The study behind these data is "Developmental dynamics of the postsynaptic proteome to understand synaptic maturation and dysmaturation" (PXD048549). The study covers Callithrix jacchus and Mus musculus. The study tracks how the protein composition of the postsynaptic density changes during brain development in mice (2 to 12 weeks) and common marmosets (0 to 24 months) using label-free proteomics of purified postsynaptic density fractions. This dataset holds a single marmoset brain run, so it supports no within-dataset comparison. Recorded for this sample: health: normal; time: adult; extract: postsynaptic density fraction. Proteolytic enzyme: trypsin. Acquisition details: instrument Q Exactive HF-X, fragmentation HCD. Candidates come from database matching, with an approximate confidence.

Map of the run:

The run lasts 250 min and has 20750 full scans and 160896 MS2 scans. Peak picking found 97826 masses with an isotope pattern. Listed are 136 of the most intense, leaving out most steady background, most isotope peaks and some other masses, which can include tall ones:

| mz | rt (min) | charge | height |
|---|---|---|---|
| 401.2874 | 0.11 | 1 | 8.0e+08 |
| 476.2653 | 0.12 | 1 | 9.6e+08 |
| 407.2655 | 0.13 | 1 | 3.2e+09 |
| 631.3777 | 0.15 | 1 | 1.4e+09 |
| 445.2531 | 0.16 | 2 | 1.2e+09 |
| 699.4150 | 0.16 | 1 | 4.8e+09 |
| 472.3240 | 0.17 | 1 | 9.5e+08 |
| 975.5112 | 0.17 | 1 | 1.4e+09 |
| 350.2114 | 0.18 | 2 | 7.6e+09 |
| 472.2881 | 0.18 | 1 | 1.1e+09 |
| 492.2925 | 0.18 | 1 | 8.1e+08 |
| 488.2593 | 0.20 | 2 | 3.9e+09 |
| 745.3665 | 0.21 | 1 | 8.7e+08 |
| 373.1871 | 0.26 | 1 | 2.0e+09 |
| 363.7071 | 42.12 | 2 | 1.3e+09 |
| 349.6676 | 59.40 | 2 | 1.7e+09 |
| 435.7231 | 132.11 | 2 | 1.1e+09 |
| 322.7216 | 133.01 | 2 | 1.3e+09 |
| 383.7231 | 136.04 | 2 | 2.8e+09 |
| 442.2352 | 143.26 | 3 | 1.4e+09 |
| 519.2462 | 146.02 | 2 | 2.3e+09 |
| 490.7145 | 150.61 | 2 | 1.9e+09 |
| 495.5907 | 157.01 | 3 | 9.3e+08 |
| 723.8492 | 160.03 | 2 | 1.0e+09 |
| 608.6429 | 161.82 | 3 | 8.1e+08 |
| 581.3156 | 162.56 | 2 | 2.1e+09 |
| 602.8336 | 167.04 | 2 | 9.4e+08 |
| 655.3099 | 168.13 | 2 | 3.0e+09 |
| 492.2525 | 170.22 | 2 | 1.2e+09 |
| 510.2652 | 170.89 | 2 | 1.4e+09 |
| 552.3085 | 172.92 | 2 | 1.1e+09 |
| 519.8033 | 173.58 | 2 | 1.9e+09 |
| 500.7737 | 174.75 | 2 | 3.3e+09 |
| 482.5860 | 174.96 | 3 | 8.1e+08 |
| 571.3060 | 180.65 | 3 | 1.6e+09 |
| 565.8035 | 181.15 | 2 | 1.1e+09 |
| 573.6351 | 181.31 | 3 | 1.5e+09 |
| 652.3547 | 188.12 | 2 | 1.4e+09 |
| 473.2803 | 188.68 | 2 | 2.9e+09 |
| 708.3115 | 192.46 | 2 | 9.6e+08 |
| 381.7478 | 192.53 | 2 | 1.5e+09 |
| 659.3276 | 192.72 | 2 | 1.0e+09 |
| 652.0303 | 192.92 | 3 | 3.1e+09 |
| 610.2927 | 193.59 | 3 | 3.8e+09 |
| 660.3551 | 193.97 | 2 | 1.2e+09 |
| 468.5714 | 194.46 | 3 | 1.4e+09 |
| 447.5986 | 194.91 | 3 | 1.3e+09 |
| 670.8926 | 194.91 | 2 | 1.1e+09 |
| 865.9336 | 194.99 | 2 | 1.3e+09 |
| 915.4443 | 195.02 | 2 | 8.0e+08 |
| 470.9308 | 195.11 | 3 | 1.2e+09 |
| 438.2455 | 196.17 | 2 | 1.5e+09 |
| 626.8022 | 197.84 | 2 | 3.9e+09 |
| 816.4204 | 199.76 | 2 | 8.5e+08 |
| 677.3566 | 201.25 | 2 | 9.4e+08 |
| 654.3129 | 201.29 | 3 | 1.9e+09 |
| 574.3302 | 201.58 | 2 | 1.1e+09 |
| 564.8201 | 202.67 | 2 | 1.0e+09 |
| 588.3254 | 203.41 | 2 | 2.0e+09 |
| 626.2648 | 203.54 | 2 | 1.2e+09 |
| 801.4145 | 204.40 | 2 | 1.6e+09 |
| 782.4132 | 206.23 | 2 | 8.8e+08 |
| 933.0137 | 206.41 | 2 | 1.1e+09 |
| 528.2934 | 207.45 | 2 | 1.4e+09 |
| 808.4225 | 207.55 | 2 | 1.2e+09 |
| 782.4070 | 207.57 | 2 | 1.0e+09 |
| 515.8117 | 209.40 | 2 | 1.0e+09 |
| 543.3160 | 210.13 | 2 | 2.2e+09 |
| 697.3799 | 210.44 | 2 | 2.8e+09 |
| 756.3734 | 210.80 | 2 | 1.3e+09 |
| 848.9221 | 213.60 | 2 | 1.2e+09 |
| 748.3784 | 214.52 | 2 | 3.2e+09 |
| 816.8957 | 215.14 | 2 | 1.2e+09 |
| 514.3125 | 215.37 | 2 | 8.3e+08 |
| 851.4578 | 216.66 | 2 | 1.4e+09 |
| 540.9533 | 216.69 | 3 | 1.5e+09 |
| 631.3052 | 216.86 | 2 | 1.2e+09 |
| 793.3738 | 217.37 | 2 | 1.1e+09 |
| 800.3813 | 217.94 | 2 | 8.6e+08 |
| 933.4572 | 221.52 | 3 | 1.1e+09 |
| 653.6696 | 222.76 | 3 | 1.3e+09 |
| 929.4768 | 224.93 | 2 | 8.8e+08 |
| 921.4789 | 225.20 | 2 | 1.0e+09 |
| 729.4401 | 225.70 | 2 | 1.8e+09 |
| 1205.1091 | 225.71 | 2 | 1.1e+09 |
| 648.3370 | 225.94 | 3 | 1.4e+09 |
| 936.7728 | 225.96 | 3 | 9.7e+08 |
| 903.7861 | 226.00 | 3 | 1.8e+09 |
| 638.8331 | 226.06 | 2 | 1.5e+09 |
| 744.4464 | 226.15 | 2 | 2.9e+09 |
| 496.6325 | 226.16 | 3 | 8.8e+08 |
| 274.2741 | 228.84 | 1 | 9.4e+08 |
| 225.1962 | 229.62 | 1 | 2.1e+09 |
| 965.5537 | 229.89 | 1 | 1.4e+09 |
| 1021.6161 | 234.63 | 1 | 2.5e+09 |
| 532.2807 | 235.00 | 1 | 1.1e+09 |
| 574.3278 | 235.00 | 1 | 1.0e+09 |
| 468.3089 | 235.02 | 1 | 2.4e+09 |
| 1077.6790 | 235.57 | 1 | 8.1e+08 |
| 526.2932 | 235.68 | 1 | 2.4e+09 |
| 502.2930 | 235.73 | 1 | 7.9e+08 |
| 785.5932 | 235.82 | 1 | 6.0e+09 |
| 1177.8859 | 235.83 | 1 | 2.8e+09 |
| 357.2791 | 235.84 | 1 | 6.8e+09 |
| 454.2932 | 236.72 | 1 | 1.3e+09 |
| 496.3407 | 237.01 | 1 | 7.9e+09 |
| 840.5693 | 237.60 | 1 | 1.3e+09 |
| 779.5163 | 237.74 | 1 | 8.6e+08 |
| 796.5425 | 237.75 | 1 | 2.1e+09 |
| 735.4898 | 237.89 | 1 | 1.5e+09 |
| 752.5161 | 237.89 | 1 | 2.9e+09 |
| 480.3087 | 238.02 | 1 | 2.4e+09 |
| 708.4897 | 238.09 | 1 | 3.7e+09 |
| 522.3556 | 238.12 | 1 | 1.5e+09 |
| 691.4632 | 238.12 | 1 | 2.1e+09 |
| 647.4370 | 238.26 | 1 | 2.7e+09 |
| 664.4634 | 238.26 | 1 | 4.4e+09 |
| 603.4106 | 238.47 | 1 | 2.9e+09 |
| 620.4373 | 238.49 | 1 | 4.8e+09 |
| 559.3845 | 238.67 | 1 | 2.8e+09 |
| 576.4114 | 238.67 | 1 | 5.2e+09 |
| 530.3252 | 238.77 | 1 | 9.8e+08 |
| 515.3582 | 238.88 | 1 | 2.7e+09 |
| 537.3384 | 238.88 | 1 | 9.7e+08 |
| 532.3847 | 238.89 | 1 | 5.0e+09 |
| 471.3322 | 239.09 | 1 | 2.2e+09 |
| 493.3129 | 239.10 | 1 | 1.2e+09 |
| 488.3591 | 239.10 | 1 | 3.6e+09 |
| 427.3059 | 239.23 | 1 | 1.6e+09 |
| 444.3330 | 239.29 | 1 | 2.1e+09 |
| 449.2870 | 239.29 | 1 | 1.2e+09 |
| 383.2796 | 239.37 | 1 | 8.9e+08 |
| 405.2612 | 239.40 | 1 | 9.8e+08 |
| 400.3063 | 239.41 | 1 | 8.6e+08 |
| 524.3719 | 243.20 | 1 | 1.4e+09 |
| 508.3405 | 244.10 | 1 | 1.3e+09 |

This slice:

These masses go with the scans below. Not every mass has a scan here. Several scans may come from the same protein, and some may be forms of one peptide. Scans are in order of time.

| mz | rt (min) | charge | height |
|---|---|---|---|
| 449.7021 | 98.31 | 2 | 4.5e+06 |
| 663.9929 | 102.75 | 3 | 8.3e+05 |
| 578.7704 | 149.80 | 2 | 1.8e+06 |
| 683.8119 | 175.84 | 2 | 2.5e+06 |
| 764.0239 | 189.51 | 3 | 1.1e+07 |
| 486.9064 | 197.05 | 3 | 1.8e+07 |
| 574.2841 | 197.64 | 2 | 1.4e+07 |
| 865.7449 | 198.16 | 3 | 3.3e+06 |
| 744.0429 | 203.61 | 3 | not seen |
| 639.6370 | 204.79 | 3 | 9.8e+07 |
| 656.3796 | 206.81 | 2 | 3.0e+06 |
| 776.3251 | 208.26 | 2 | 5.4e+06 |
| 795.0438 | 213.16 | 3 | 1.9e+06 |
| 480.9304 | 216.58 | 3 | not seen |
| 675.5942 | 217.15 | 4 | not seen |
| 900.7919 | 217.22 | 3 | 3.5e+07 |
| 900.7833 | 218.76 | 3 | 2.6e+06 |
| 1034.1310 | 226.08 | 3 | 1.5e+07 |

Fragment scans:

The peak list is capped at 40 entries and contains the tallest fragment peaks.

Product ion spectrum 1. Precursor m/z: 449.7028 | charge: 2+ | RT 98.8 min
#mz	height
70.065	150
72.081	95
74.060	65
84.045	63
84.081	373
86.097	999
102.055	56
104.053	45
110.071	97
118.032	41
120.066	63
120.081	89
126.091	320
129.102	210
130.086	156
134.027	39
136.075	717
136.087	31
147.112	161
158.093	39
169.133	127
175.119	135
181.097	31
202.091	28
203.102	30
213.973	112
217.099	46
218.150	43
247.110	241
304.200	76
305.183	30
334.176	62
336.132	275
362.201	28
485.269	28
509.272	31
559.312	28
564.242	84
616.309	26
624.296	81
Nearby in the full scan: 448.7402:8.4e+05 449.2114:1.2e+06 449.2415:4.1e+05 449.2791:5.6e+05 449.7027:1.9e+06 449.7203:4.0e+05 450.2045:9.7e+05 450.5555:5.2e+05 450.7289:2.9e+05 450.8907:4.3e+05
Labelled peaks: K-NH3 immonium (84.081), L/I immonium (86.097), F immonium (120.081), y1-H2O (129.102), y1-NH3 (130.086), y1 (147.112), y2 (218.150), a2 (247.110), y3 (305.183), y4 (362.201), y5 (509.272), y6 (624.296)
Proposed peptides:
  LC[Carboxymethyl]DFGSAK	very high, 99%
From: Glycogen synthase kinase-3 beta (Gsk3b, Q9WV60, Mus musculus) (or a close relative)

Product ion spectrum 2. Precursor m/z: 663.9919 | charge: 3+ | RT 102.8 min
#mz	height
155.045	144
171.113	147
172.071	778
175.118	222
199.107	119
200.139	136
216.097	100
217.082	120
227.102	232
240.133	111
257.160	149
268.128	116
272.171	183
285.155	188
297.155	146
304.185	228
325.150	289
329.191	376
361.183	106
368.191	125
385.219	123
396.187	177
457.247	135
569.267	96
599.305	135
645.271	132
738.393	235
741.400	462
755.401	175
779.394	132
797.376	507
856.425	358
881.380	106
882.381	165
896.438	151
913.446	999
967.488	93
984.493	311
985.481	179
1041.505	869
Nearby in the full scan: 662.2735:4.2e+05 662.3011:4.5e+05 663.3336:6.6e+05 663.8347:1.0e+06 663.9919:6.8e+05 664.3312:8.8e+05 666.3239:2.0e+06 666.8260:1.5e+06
Labelled peaks: y2-H2O (200.139), y7-NH3²⁺ (361.183), b5 (569.267), y7 (738.393), b7 (797.376), y10 (967.488)
Proposed peptides:
  REPADLDPEAASPAHSQAK	low, 60%
From: Unconventional myosin-XVIIIa (MYO18A, F6RFW6), if the peptide is right

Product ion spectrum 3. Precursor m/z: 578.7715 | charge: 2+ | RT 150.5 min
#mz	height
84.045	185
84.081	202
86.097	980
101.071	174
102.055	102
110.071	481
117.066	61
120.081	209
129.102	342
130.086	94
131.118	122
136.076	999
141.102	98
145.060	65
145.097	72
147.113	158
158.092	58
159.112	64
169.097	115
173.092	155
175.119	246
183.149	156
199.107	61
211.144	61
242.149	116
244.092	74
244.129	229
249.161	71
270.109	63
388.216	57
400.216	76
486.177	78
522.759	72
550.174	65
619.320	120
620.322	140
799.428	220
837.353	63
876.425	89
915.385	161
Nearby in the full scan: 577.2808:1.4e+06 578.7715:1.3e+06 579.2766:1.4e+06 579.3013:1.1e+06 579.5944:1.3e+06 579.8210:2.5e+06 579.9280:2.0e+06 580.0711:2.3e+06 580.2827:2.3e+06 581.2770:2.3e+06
Labelled peaks: E-H2O immonium (84.045), L/I immonium (86.097), Q immonium (101.071), E immonium (102.055), Y immonium (136.076), y1-NH3 (158.092), y1 (175.119), b2 (242.149), y7 (915.385)
Proposed peptides:
  LQC[Carboxymethyl]ELYSSR	moderate, 75%
From: Disco-interacting protein 2 homolog B (DIP2B, U3CSQ1), if the peptide is right

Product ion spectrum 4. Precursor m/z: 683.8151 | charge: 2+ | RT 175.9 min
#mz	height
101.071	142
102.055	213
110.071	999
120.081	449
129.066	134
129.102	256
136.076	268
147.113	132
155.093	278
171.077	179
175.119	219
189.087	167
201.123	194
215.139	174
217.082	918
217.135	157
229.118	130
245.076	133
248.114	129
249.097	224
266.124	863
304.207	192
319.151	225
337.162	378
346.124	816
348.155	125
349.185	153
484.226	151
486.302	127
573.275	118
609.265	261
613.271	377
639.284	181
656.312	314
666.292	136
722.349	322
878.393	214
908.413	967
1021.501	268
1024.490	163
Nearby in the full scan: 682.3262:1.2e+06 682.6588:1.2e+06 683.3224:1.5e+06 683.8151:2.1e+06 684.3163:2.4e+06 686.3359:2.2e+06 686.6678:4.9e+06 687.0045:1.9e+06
Labelled peaks: E immonium (102.055), y1 (175.119), a2 (189.087), b2 (217.082), b3 (346.124), y3 (349.185), y5 (609.265), y6 (722.349), y8 (908.413), y9 (1021.501)
Proposed peptides:
  TDEIGEIC[Carboxymethyl]VSSR	very high, 99%
From: Disco-interacting protein 2 homolog B (DIP2B, U3CSQ1)

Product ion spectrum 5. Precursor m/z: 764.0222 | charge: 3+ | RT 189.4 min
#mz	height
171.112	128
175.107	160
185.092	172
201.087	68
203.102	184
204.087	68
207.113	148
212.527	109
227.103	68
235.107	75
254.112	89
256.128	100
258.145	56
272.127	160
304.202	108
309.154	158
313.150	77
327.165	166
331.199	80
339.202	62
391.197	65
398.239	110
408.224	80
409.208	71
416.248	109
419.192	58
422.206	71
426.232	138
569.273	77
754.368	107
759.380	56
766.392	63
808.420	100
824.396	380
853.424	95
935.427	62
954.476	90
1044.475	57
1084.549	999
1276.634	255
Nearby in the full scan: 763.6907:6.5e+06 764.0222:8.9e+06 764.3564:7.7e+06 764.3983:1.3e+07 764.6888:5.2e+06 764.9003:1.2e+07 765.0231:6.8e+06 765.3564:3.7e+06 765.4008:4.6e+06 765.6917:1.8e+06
Labelled peaks: a2 (175.107), b2-H2O (185.092), b2 (203.102), PSA internal (256.128), b3-H2O (272.127), QPS internal (313.150), b4-H2O (419.192), y4 (422.206), y5 (569.273), y8 (824.396), y9-NH3 (935.427), y12 (1276.634)
Proposed peptides:
  TTSFAESC[Carboxymethyl]KPVQQPSAFGSMK as its M+1 isotope	high, 90%
From: Glycogen synthase kinase-3 beta (Gsk3b, Q9WV60, Mus musculus)

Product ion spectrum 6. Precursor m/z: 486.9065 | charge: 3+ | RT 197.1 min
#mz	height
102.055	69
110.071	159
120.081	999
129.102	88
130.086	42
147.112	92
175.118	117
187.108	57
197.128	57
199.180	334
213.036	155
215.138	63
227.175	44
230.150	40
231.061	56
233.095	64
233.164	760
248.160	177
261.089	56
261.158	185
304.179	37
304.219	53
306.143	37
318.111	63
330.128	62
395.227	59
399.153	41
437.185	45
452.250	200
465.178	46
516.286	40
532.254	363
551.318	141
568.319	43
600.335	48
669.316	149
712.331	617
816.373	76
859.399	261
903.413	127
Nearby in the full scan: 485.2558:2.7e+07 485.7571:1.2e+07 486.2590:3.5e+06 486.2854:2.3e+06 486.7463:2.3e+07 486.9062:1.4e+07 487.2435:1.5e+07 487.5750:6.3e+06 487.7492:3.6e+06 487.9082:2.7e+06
Labelled peaks: H immonium (110.071), F immonium (120.081), y1 (175.118), a2 (199.180), b2 (227.175), DDV internal (330.128), y4 (532.254), y5 (669.316), y6 (816.373), y7 (903.413)
Proposed peptides:
  LLDDVSFHPC[Carboxymethyl]VR	very high, 99%
From: AP-3 complex subunit mu-2 (AP3M2, F7DPW8)

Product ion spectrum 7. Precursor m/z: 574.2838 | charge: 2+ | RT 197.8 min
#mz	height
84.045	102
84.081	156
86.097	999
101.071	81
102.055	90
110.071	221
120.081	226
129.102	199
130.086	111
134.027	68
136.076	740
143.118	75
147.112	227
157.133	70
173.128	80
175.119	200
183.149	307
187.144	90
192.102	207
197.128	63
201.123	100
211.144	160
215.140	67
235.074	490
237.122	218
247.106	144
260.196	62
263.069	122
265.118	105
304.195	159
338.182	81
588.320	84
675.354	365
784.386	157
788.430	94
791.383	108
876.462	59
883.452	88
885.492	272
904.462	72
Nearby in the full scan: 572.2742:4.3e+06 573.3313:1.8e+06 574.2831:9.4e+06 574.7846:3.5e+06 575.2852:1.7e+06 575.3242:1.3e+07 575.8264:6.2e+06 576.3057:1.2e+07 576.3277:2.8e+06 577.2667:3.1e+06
Labelled peaks: Q-NH3 immonium (84.045), L/I immonium (86.097), Q immonium (101.071), y1 (175.119), a2 (235.074), b2 (263.069), y5²⁺ (338.182), y4 (588.320), y5 (675.354), y6 (788.430), y7 (885.492)
Proposed peptides:
  TC[Carboxymethyl]PLSWVQR	very high, 99%
From: Disco-interacting protein 2 homolog B (DIP2B, U3CSQ1)

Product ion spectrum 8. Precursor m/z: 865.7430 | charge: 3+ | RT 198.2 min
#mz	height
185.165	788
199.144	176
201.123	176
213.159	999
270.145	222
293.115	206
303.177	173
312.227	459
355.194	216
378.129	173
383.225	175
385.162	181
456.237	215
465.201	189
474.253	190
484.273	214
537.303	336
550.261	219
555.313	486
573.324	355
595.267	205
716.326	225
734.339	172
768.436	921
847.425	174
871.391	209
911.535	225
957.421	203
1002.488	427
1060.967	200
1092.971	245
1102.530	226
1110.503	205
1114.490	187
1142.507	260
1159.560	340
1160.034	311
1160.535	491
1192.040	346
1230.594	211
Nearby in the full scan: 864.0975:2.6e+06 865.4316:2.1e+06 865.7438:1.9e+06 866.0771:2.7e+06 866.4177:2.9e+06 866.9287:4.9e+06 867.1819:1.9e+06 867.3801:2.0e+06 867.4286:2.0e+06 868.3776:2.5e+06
Labelled peaks: a2 (185.165), b2 (213.159), b3 (312.227), y4 (595.267), y7 (957.421), y18-CH4SO²⁺ (1060.967), y18²⁺ (1092.971), y19-CH4SO²⁺ (1110.503), y19²⁺ (1142.507), y20-CH4SO²⁺ (1160.034), y20-CH4SO²⁺+i (1160.535), y20²⁺ (1192.040)
Proposed peptides:
  IVVVAEQRPDASEEDSFQWM[Oxidation]SR	low, 60%
From: Disco-interacting protein 2 homolog B (DIP2B, U3CSQ1), if the peptide is right

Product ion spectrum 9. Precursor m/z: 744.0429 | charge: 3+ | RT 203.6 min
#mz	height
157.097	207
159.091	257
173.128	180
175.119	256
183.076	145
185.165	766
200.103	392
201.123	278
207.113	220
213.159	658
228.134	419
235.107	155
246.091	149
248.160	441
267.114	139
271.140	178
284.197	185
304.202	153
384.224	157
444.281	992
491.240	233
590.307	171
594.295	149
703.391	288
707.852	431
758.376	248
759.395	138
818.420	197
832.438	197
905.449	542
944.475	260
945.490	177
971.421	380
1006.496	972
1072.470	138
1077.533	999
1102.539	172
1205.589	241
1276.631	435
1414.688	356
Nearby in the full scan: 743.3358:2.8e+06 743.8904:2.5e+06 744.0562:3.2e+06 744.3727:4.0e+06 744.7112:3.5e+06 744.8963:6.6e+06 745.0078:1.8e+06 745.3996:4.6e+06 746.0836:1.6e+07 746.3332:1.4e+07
Labelled peaks: b2 (157.097), y2 (248.160), b4 (384.224), y4 (444.281), y13²⁺ (707.852), y14²⁺ (758.376), y8 (944.475), y10 (1102.539), y13 (1414.688)
Proposed peptides:
  GVLNMSLTPSQGTHTFDPVTK	high, 90%
From: AP-3 complex subunit mu-2 (AP3M2, F7DPW8)

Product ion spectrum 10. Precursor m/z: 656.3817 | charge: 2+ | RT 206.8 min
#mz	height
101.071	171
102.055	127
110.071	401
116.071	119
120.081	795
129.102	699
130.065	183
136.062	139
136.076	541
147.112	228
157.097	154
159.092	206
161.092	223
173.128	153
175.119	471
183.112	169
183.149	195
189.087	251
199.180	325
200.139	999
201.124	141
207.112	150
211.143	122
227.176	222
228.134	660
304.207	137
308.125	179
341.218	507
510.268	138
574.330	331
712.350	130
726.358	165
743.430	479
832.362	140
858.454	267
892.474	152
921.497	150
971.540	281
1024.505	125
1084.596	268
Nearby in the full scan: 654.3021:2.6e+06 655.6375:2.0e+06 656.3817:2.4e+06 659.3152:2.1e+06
Labelled peaks: y1-H2O (129.102), y1 (147.112), a2 (200.139), b2 (228.134), b3 (341.218), y7 (743.430), y8 (858.454), y9 (971.540)
Proposed peptides:
  NLLLDPDTAVLK	high, 90%
From: Glycogen synthase kinase-3 beta (Gsk3b, Q9WV60, Mus musculus)

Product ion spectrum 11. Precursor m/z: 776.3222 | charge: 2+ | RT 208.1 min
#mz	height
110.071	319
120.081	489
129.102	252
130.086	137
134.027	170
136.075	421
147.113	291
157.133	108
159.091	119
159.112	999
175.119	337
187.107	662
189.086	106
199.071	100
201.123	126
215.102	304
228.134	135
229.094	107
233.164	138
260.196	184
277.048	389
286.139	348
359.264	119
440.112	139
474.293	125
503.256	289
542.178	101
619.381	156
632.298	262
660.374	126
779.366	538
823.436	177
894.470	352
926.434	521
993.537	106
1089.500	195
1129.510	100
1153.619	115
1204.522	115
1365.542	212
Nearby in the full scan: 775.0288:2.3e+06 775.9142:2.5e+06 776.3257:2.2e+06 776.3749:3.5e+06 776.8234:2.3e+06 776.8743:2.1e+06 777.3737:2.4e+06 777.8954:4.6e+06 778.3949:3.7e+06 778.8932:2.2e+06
Labelled peaks: F immonium (120.081), Y immonium (136.075), a2 (159.112), y1 (175.119), b2 (187.107), C[Carboxymethyl]D internal (277.048), C[Carboxymethyl]DY internal (440.112), y4 (503.256), y5 (632.298), y6 (779.366), y7 (926.434), y8 (1089.500), y9 (1204.522), y10 (1365.542)
Proposed peptides:
  SVC[Carboxymethyl]DYFFEAQER	very high, 99%
From: AP-3 complex subunit mu-2 (AP3M2, F7DPW8)
Probable second peptide in the scan: DTNNNVAYWDVLK, charge 2, m/z 776.37; its peaks: y1 (147.113), y2 (260.196), y3 (359.264), y4 (474.293), y5 (660.374), y6 (823.436), y7 (894.470), y8 (993.537)

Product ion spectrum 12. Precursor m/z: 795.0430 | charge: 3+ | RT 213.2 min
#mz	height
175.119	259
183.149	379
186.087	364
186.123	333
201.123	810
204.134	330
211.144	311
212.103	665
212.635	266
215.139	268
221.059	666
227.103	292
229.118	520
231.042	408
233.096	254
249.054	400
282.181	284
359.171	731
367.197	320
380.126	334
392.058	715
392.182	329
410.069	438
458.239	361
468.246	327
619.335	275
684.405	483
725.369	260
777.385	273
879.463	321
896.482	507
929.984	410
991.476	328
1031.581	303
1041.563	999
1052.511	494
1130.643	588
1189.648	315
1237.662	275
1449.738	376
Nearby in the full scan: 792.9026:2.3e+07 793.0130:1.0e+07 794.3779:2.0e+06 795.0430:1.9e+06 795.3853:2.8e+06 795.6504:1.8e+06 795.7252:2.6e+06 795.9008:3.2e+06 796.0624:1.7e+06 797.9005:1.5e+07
Labelled peaks: y2-H2O (186.123), y2 (204.134), a2 (221.059), b2-H2O (231.042), b2 (249.054), y3 (367.197), b3-H2O (392.058), b3 (410.069), y4 (468.246), y16²⁺ (879.463), y17²⁺ (929.984), y9 (1041.563)
Proposed peptides:
  C[Carboxymethyl]SC[Carboxymethyl]LTALDMTGKPVYTLTYGK as its M+2 isotope	high, 90%
From: Disco-interacting protein 2 homolog B (DIP2B, U3CSQ1)

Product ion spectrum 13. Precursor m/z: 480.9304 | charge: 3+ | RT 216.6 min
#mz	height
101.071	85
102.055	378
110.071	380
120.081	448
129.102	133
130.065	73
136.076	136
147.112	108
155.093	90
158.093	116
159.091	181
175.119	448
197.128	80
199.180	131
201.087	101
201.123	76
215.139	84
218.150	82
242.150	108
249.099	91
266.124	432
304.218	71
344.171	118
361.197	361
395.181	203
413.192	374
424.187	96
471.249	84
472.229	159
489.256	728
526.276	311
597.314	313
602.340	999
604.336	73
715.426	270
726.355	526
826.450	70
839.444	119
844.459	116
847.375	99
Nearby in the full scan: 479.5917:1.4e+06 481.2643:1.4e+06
Labelled peaks: Q immonium (101.071), E immonium (102.055), H immonium (110.071), F immonium (120.081), y1-NH3 (158.093), W immonium (159.091), y1 (175.119), AE internal (201.087), LQ internal (242.150), b2-NH3 (249.099), b2 (266.124), y2-NH3 (344.171), y2 (361.197), b3-H2O (395.181), b3 (413.192), y3-H2O (471.249), y3-NH3 (472.229), y3 (489.256), b4 (526.276), b5 (597.314), y4 (602.340), y5 (715.426), b6 (726.355), y6-H2O (826.450), b7 (839.444), y6 (844.459)
Proposed peptides:
  HQFLAEILQWR	very high, 99%
From: Disco-interacting protein 2 homolog B (DIP2B, U3CSQ1)

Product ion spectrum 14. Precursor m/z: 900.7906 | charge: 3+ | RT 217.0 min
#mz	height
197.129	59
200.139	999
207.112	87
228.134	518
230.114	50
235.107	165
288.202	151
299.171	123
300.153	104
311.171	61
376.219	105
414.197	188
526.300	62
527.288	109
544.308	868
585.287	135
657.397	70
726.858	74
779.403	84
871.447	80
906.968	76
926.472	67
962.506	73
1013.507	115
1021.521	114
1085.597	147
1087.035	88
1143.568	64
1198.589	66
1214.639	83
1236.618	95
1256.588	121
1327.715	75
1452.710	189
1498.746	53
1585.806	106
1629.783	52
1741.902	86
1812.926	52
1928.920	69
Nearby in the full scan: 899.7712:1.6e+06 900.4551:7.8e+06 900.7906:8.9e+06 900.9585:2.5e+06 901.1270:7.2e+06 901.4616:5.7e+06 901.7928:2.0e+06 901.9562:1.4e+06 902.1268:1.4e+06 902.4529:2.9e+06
Labelled peaks: a2 (200.139), b2 (228.134), TQ internal (230.114), b3 (299.171), IAD internal (300.153), y3 (376.219), b4 (414.197), y5-H2O (526.300), b5 (527.288), y5 (544.308), y6 (657.397), y16²⁺ (871.447), y17²⁺ (906.968), y19²⁺ (1021.521), y10 (1085.597), y20²⁺ (1087.035), y21²⁺ (1143.568), y11 (1214.639), y23²⁺ (1236.618), y12 (1327.715), y14 (1585.806), y16 (1741.902), y17 (1812.926)
Proposed peptides:
  NIADLMTQAGVEELEGENKIPATQK as its M+1 isotope	very high, 99%
From: Heat shock factor-binding protein 1 (HSBP1, A0A2R8PF30)

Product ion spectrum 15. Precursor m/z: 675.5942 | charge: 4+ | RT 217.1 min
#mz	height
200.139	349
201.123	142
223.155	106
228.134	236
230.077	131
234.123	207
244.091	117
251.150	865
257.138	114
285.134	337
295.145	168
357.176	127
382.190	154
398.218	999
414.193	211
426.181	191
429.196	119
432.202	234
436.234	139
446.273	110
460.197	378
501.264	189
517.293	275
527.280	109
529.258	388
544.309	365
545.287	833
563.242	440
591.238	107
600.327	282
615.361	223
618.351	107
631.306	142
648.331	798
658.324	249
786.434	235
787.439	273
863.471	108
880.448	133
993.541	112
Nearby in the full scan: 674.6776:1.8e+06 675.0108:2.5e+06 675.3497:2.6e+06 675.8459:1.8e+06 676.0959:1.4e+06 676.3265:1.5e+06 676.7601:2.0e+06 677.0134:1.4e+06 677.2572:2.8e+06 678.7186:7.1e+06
Labelled peaks: a2 (200.139), b2 (228.134), b4 (414.193), b5 (527.280), y5 (544.309), b6 (658.324)
Proposed peptides:
  NIADLMTQAGVEELEGENKIPATQK	low, 60%
From: Heat shock factor-binding protein 1 (HSBP1, A0A2R8PF30), if the peptide is right

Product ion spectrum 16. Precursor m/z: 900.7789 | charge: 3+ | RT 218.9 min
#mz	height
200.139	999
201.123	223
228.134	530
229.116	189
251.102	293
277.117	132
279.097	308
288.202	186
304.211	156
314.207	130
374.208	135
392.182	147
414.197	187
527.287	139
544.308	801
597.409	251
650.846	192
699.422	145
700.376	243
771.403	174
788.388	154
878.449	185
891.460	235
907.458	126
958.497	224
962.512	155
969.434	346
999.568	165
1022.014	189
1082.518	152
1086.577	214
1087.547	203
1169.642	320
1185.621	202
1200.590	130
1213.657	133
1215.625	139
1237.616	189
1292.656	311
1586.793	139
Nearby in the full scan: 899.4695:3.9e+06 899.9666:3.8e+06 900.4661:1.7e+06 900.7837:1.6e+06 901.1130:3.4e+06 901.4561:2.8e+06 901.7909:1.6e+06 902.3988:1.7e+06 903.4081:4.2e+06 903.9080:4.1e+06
Labelled peaks: a2 (200.139), b2 (228.134), b4 (414.197), b5 (527.287), y5 (544.308), y17²⁺ (907.458), y19²⁺ (1022.014), y10 (1086.577), y20²⁺ (1087.547), y11 (1215.625), y14 (1586.793)
Proposed peptides:
  NIADLMTQAGVEELEGEN[Deamidated]KIPATQK	high, 85%
From: Heat shock factor-binding protein 1 (HSBP1, A0A2R8PF30)

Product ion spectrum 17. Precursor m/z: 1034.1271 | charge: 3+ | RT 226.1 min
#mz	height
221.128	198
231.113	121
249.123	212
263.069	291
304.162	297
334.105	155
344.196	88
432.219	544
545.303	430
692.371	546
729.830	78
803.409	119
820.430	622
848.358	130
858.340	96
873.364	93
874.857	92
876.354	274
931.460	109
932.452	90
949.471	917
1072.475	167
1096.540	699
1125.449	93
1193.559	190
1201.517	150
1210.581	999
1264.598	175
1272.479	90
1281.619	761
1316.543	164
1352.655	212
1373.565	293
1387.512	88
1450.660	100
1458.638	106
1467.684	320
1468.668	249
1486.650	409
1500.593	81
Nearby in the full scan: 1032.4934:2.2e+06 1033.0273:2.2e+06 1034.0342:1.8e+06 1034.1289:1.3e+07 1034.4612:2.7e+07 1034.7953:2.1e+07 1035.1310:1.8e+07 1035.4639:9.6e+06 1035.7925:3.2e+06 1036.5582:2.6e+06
Labelled peaks: a2 (221.128), b2-H2O (231.113), b2 (249.123), C[Carboxymethyl]T internal (263.069), y2 (304.162), M[Oxidation]DA internal (334.105), b3-H2O (344.196), y3 (432.219), y4 (545.303), y5 (692.371), y6-NH3 (803.409), y6 (820.430), a7 (848.358), b7-H2O (858.340), b15²⁺ (874.857), b7 (876.354), y7-H2O (931.460), y7-NH3 (932.452), y7 (949.471), b9 (1072.475), y8 (1096.540), y9-NH3 (1193.559), b10 (1201.517), y9 (1210.581), y10-NH3 (1264.598), y10 (1281.619), b11 (1316.543), y11 (1352.655), b12 (1373.565), y12-NH3 (1450.660), y12 (1467.684), b13 (1486.650)
Proposed peptides:
  FTLDC[Carboxymethyl]THPVEDGIM[Oxidation]DAANFEQFLQER	very high, 99%
From: Large ribosomal subunit protein eL22 (Rpl22, P67984, Mus musculus)

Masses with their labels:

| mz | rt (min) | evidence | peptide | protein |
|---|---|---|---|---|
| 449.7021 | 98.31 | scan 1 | LC[Carboxymethyl]DFGSAK | Gsk3b (or a close relative) |
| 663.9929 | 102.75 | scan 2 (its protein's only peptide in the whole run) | REPADLDPEAASPAHSQAK (uncertain) | MYO18A, if the peptide is right (rests on one peptide) |
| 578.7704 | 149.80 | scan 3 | LQC[Carboxymethyl]ELYSSR (uncertain) | DIP2B, if the peptide is right |
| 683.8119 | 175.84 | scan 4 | TDEIGEIC[Carboxymethyl]VSSR | DIP2B |
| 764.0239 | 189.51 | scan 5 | TTSFAESC[Carboxymethyl]KPVQQPSAFGSMK as its M+1 isotope | Gsk3b |
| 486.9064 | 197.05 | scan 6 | LLDDVSFHPC[Carboxymethyl]VR | AP3M2 |
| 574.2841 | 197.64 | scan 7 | TC[Carboxymethyl]PLSWVQR | DIP2B |
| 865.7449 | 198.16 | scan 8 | IVVVAEQRPDASEEDSFQWM[Oxidation]SR (uncertain) | DIP2B, if the peptide is right |
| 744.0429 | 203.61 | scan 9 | GVLNMSLTPSQGTHTFDPVTK | AP3M2 |
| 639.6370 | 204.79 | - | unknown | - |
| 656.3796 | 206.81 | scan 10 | NLLLDPDTAVLK | Gsk3b |
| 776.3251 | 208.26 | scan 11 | SVC[Carboxymethyl]DYFFEAQER | AP3M2 |
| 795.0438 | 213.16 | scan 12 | C[Carboxymethyl]SC[Carboxymethyl]LTALDMTGKPVYTLTYGK as its M+2 isotope | DIP2B |
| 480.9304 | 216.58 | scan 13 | HQFLAEILQWR | DIP2B |
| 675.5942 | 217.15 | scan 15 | NIADLMTQAGVEELEGENKIPATQK (uncertain) | HSBP1, if the peptide is right |
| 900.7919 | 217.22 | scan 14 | NIADLMTQAGVEELEGENKIPATQK as its M+1 isotope | HSBP1 |
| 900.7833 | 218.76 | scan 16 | NIADLMTQAGVEELEGEN[Deamidated]KIPATQK | HSBP1 |
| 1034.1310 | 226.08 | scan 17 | FTLDC[Carboxymethyl]THPVEDGIM[Oxidation]DAANFEQFLQER | Rpl22 |

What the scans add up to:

- Scans 1, 5 and 10: 3 peptides of Glycogen synthase kinase-3 beta (Gsk3b, Q9WV60, Mus musculus). These scans cover residues 7-27 and 186-205 of its 420 residues. 1 of the peptides could also come from a close relative.
- Scans 4, 7, 12 and 13: 4 peptides of Disco-interacting protein 2 homolog B (DIP2B, U3CSQ1). These scans cover residues 353-373, 591-599, 746-757 and 988-998 of its 1576 residues. Scans 3 and 8 may belong here too.
- Scans 6, 9 and 11: 3 peptides of AP-3 complex subunit mu-2 (AP3M2, F7DPW8). These scans cover residues 27-38, 227-238 and 317-337 of its 418 residues.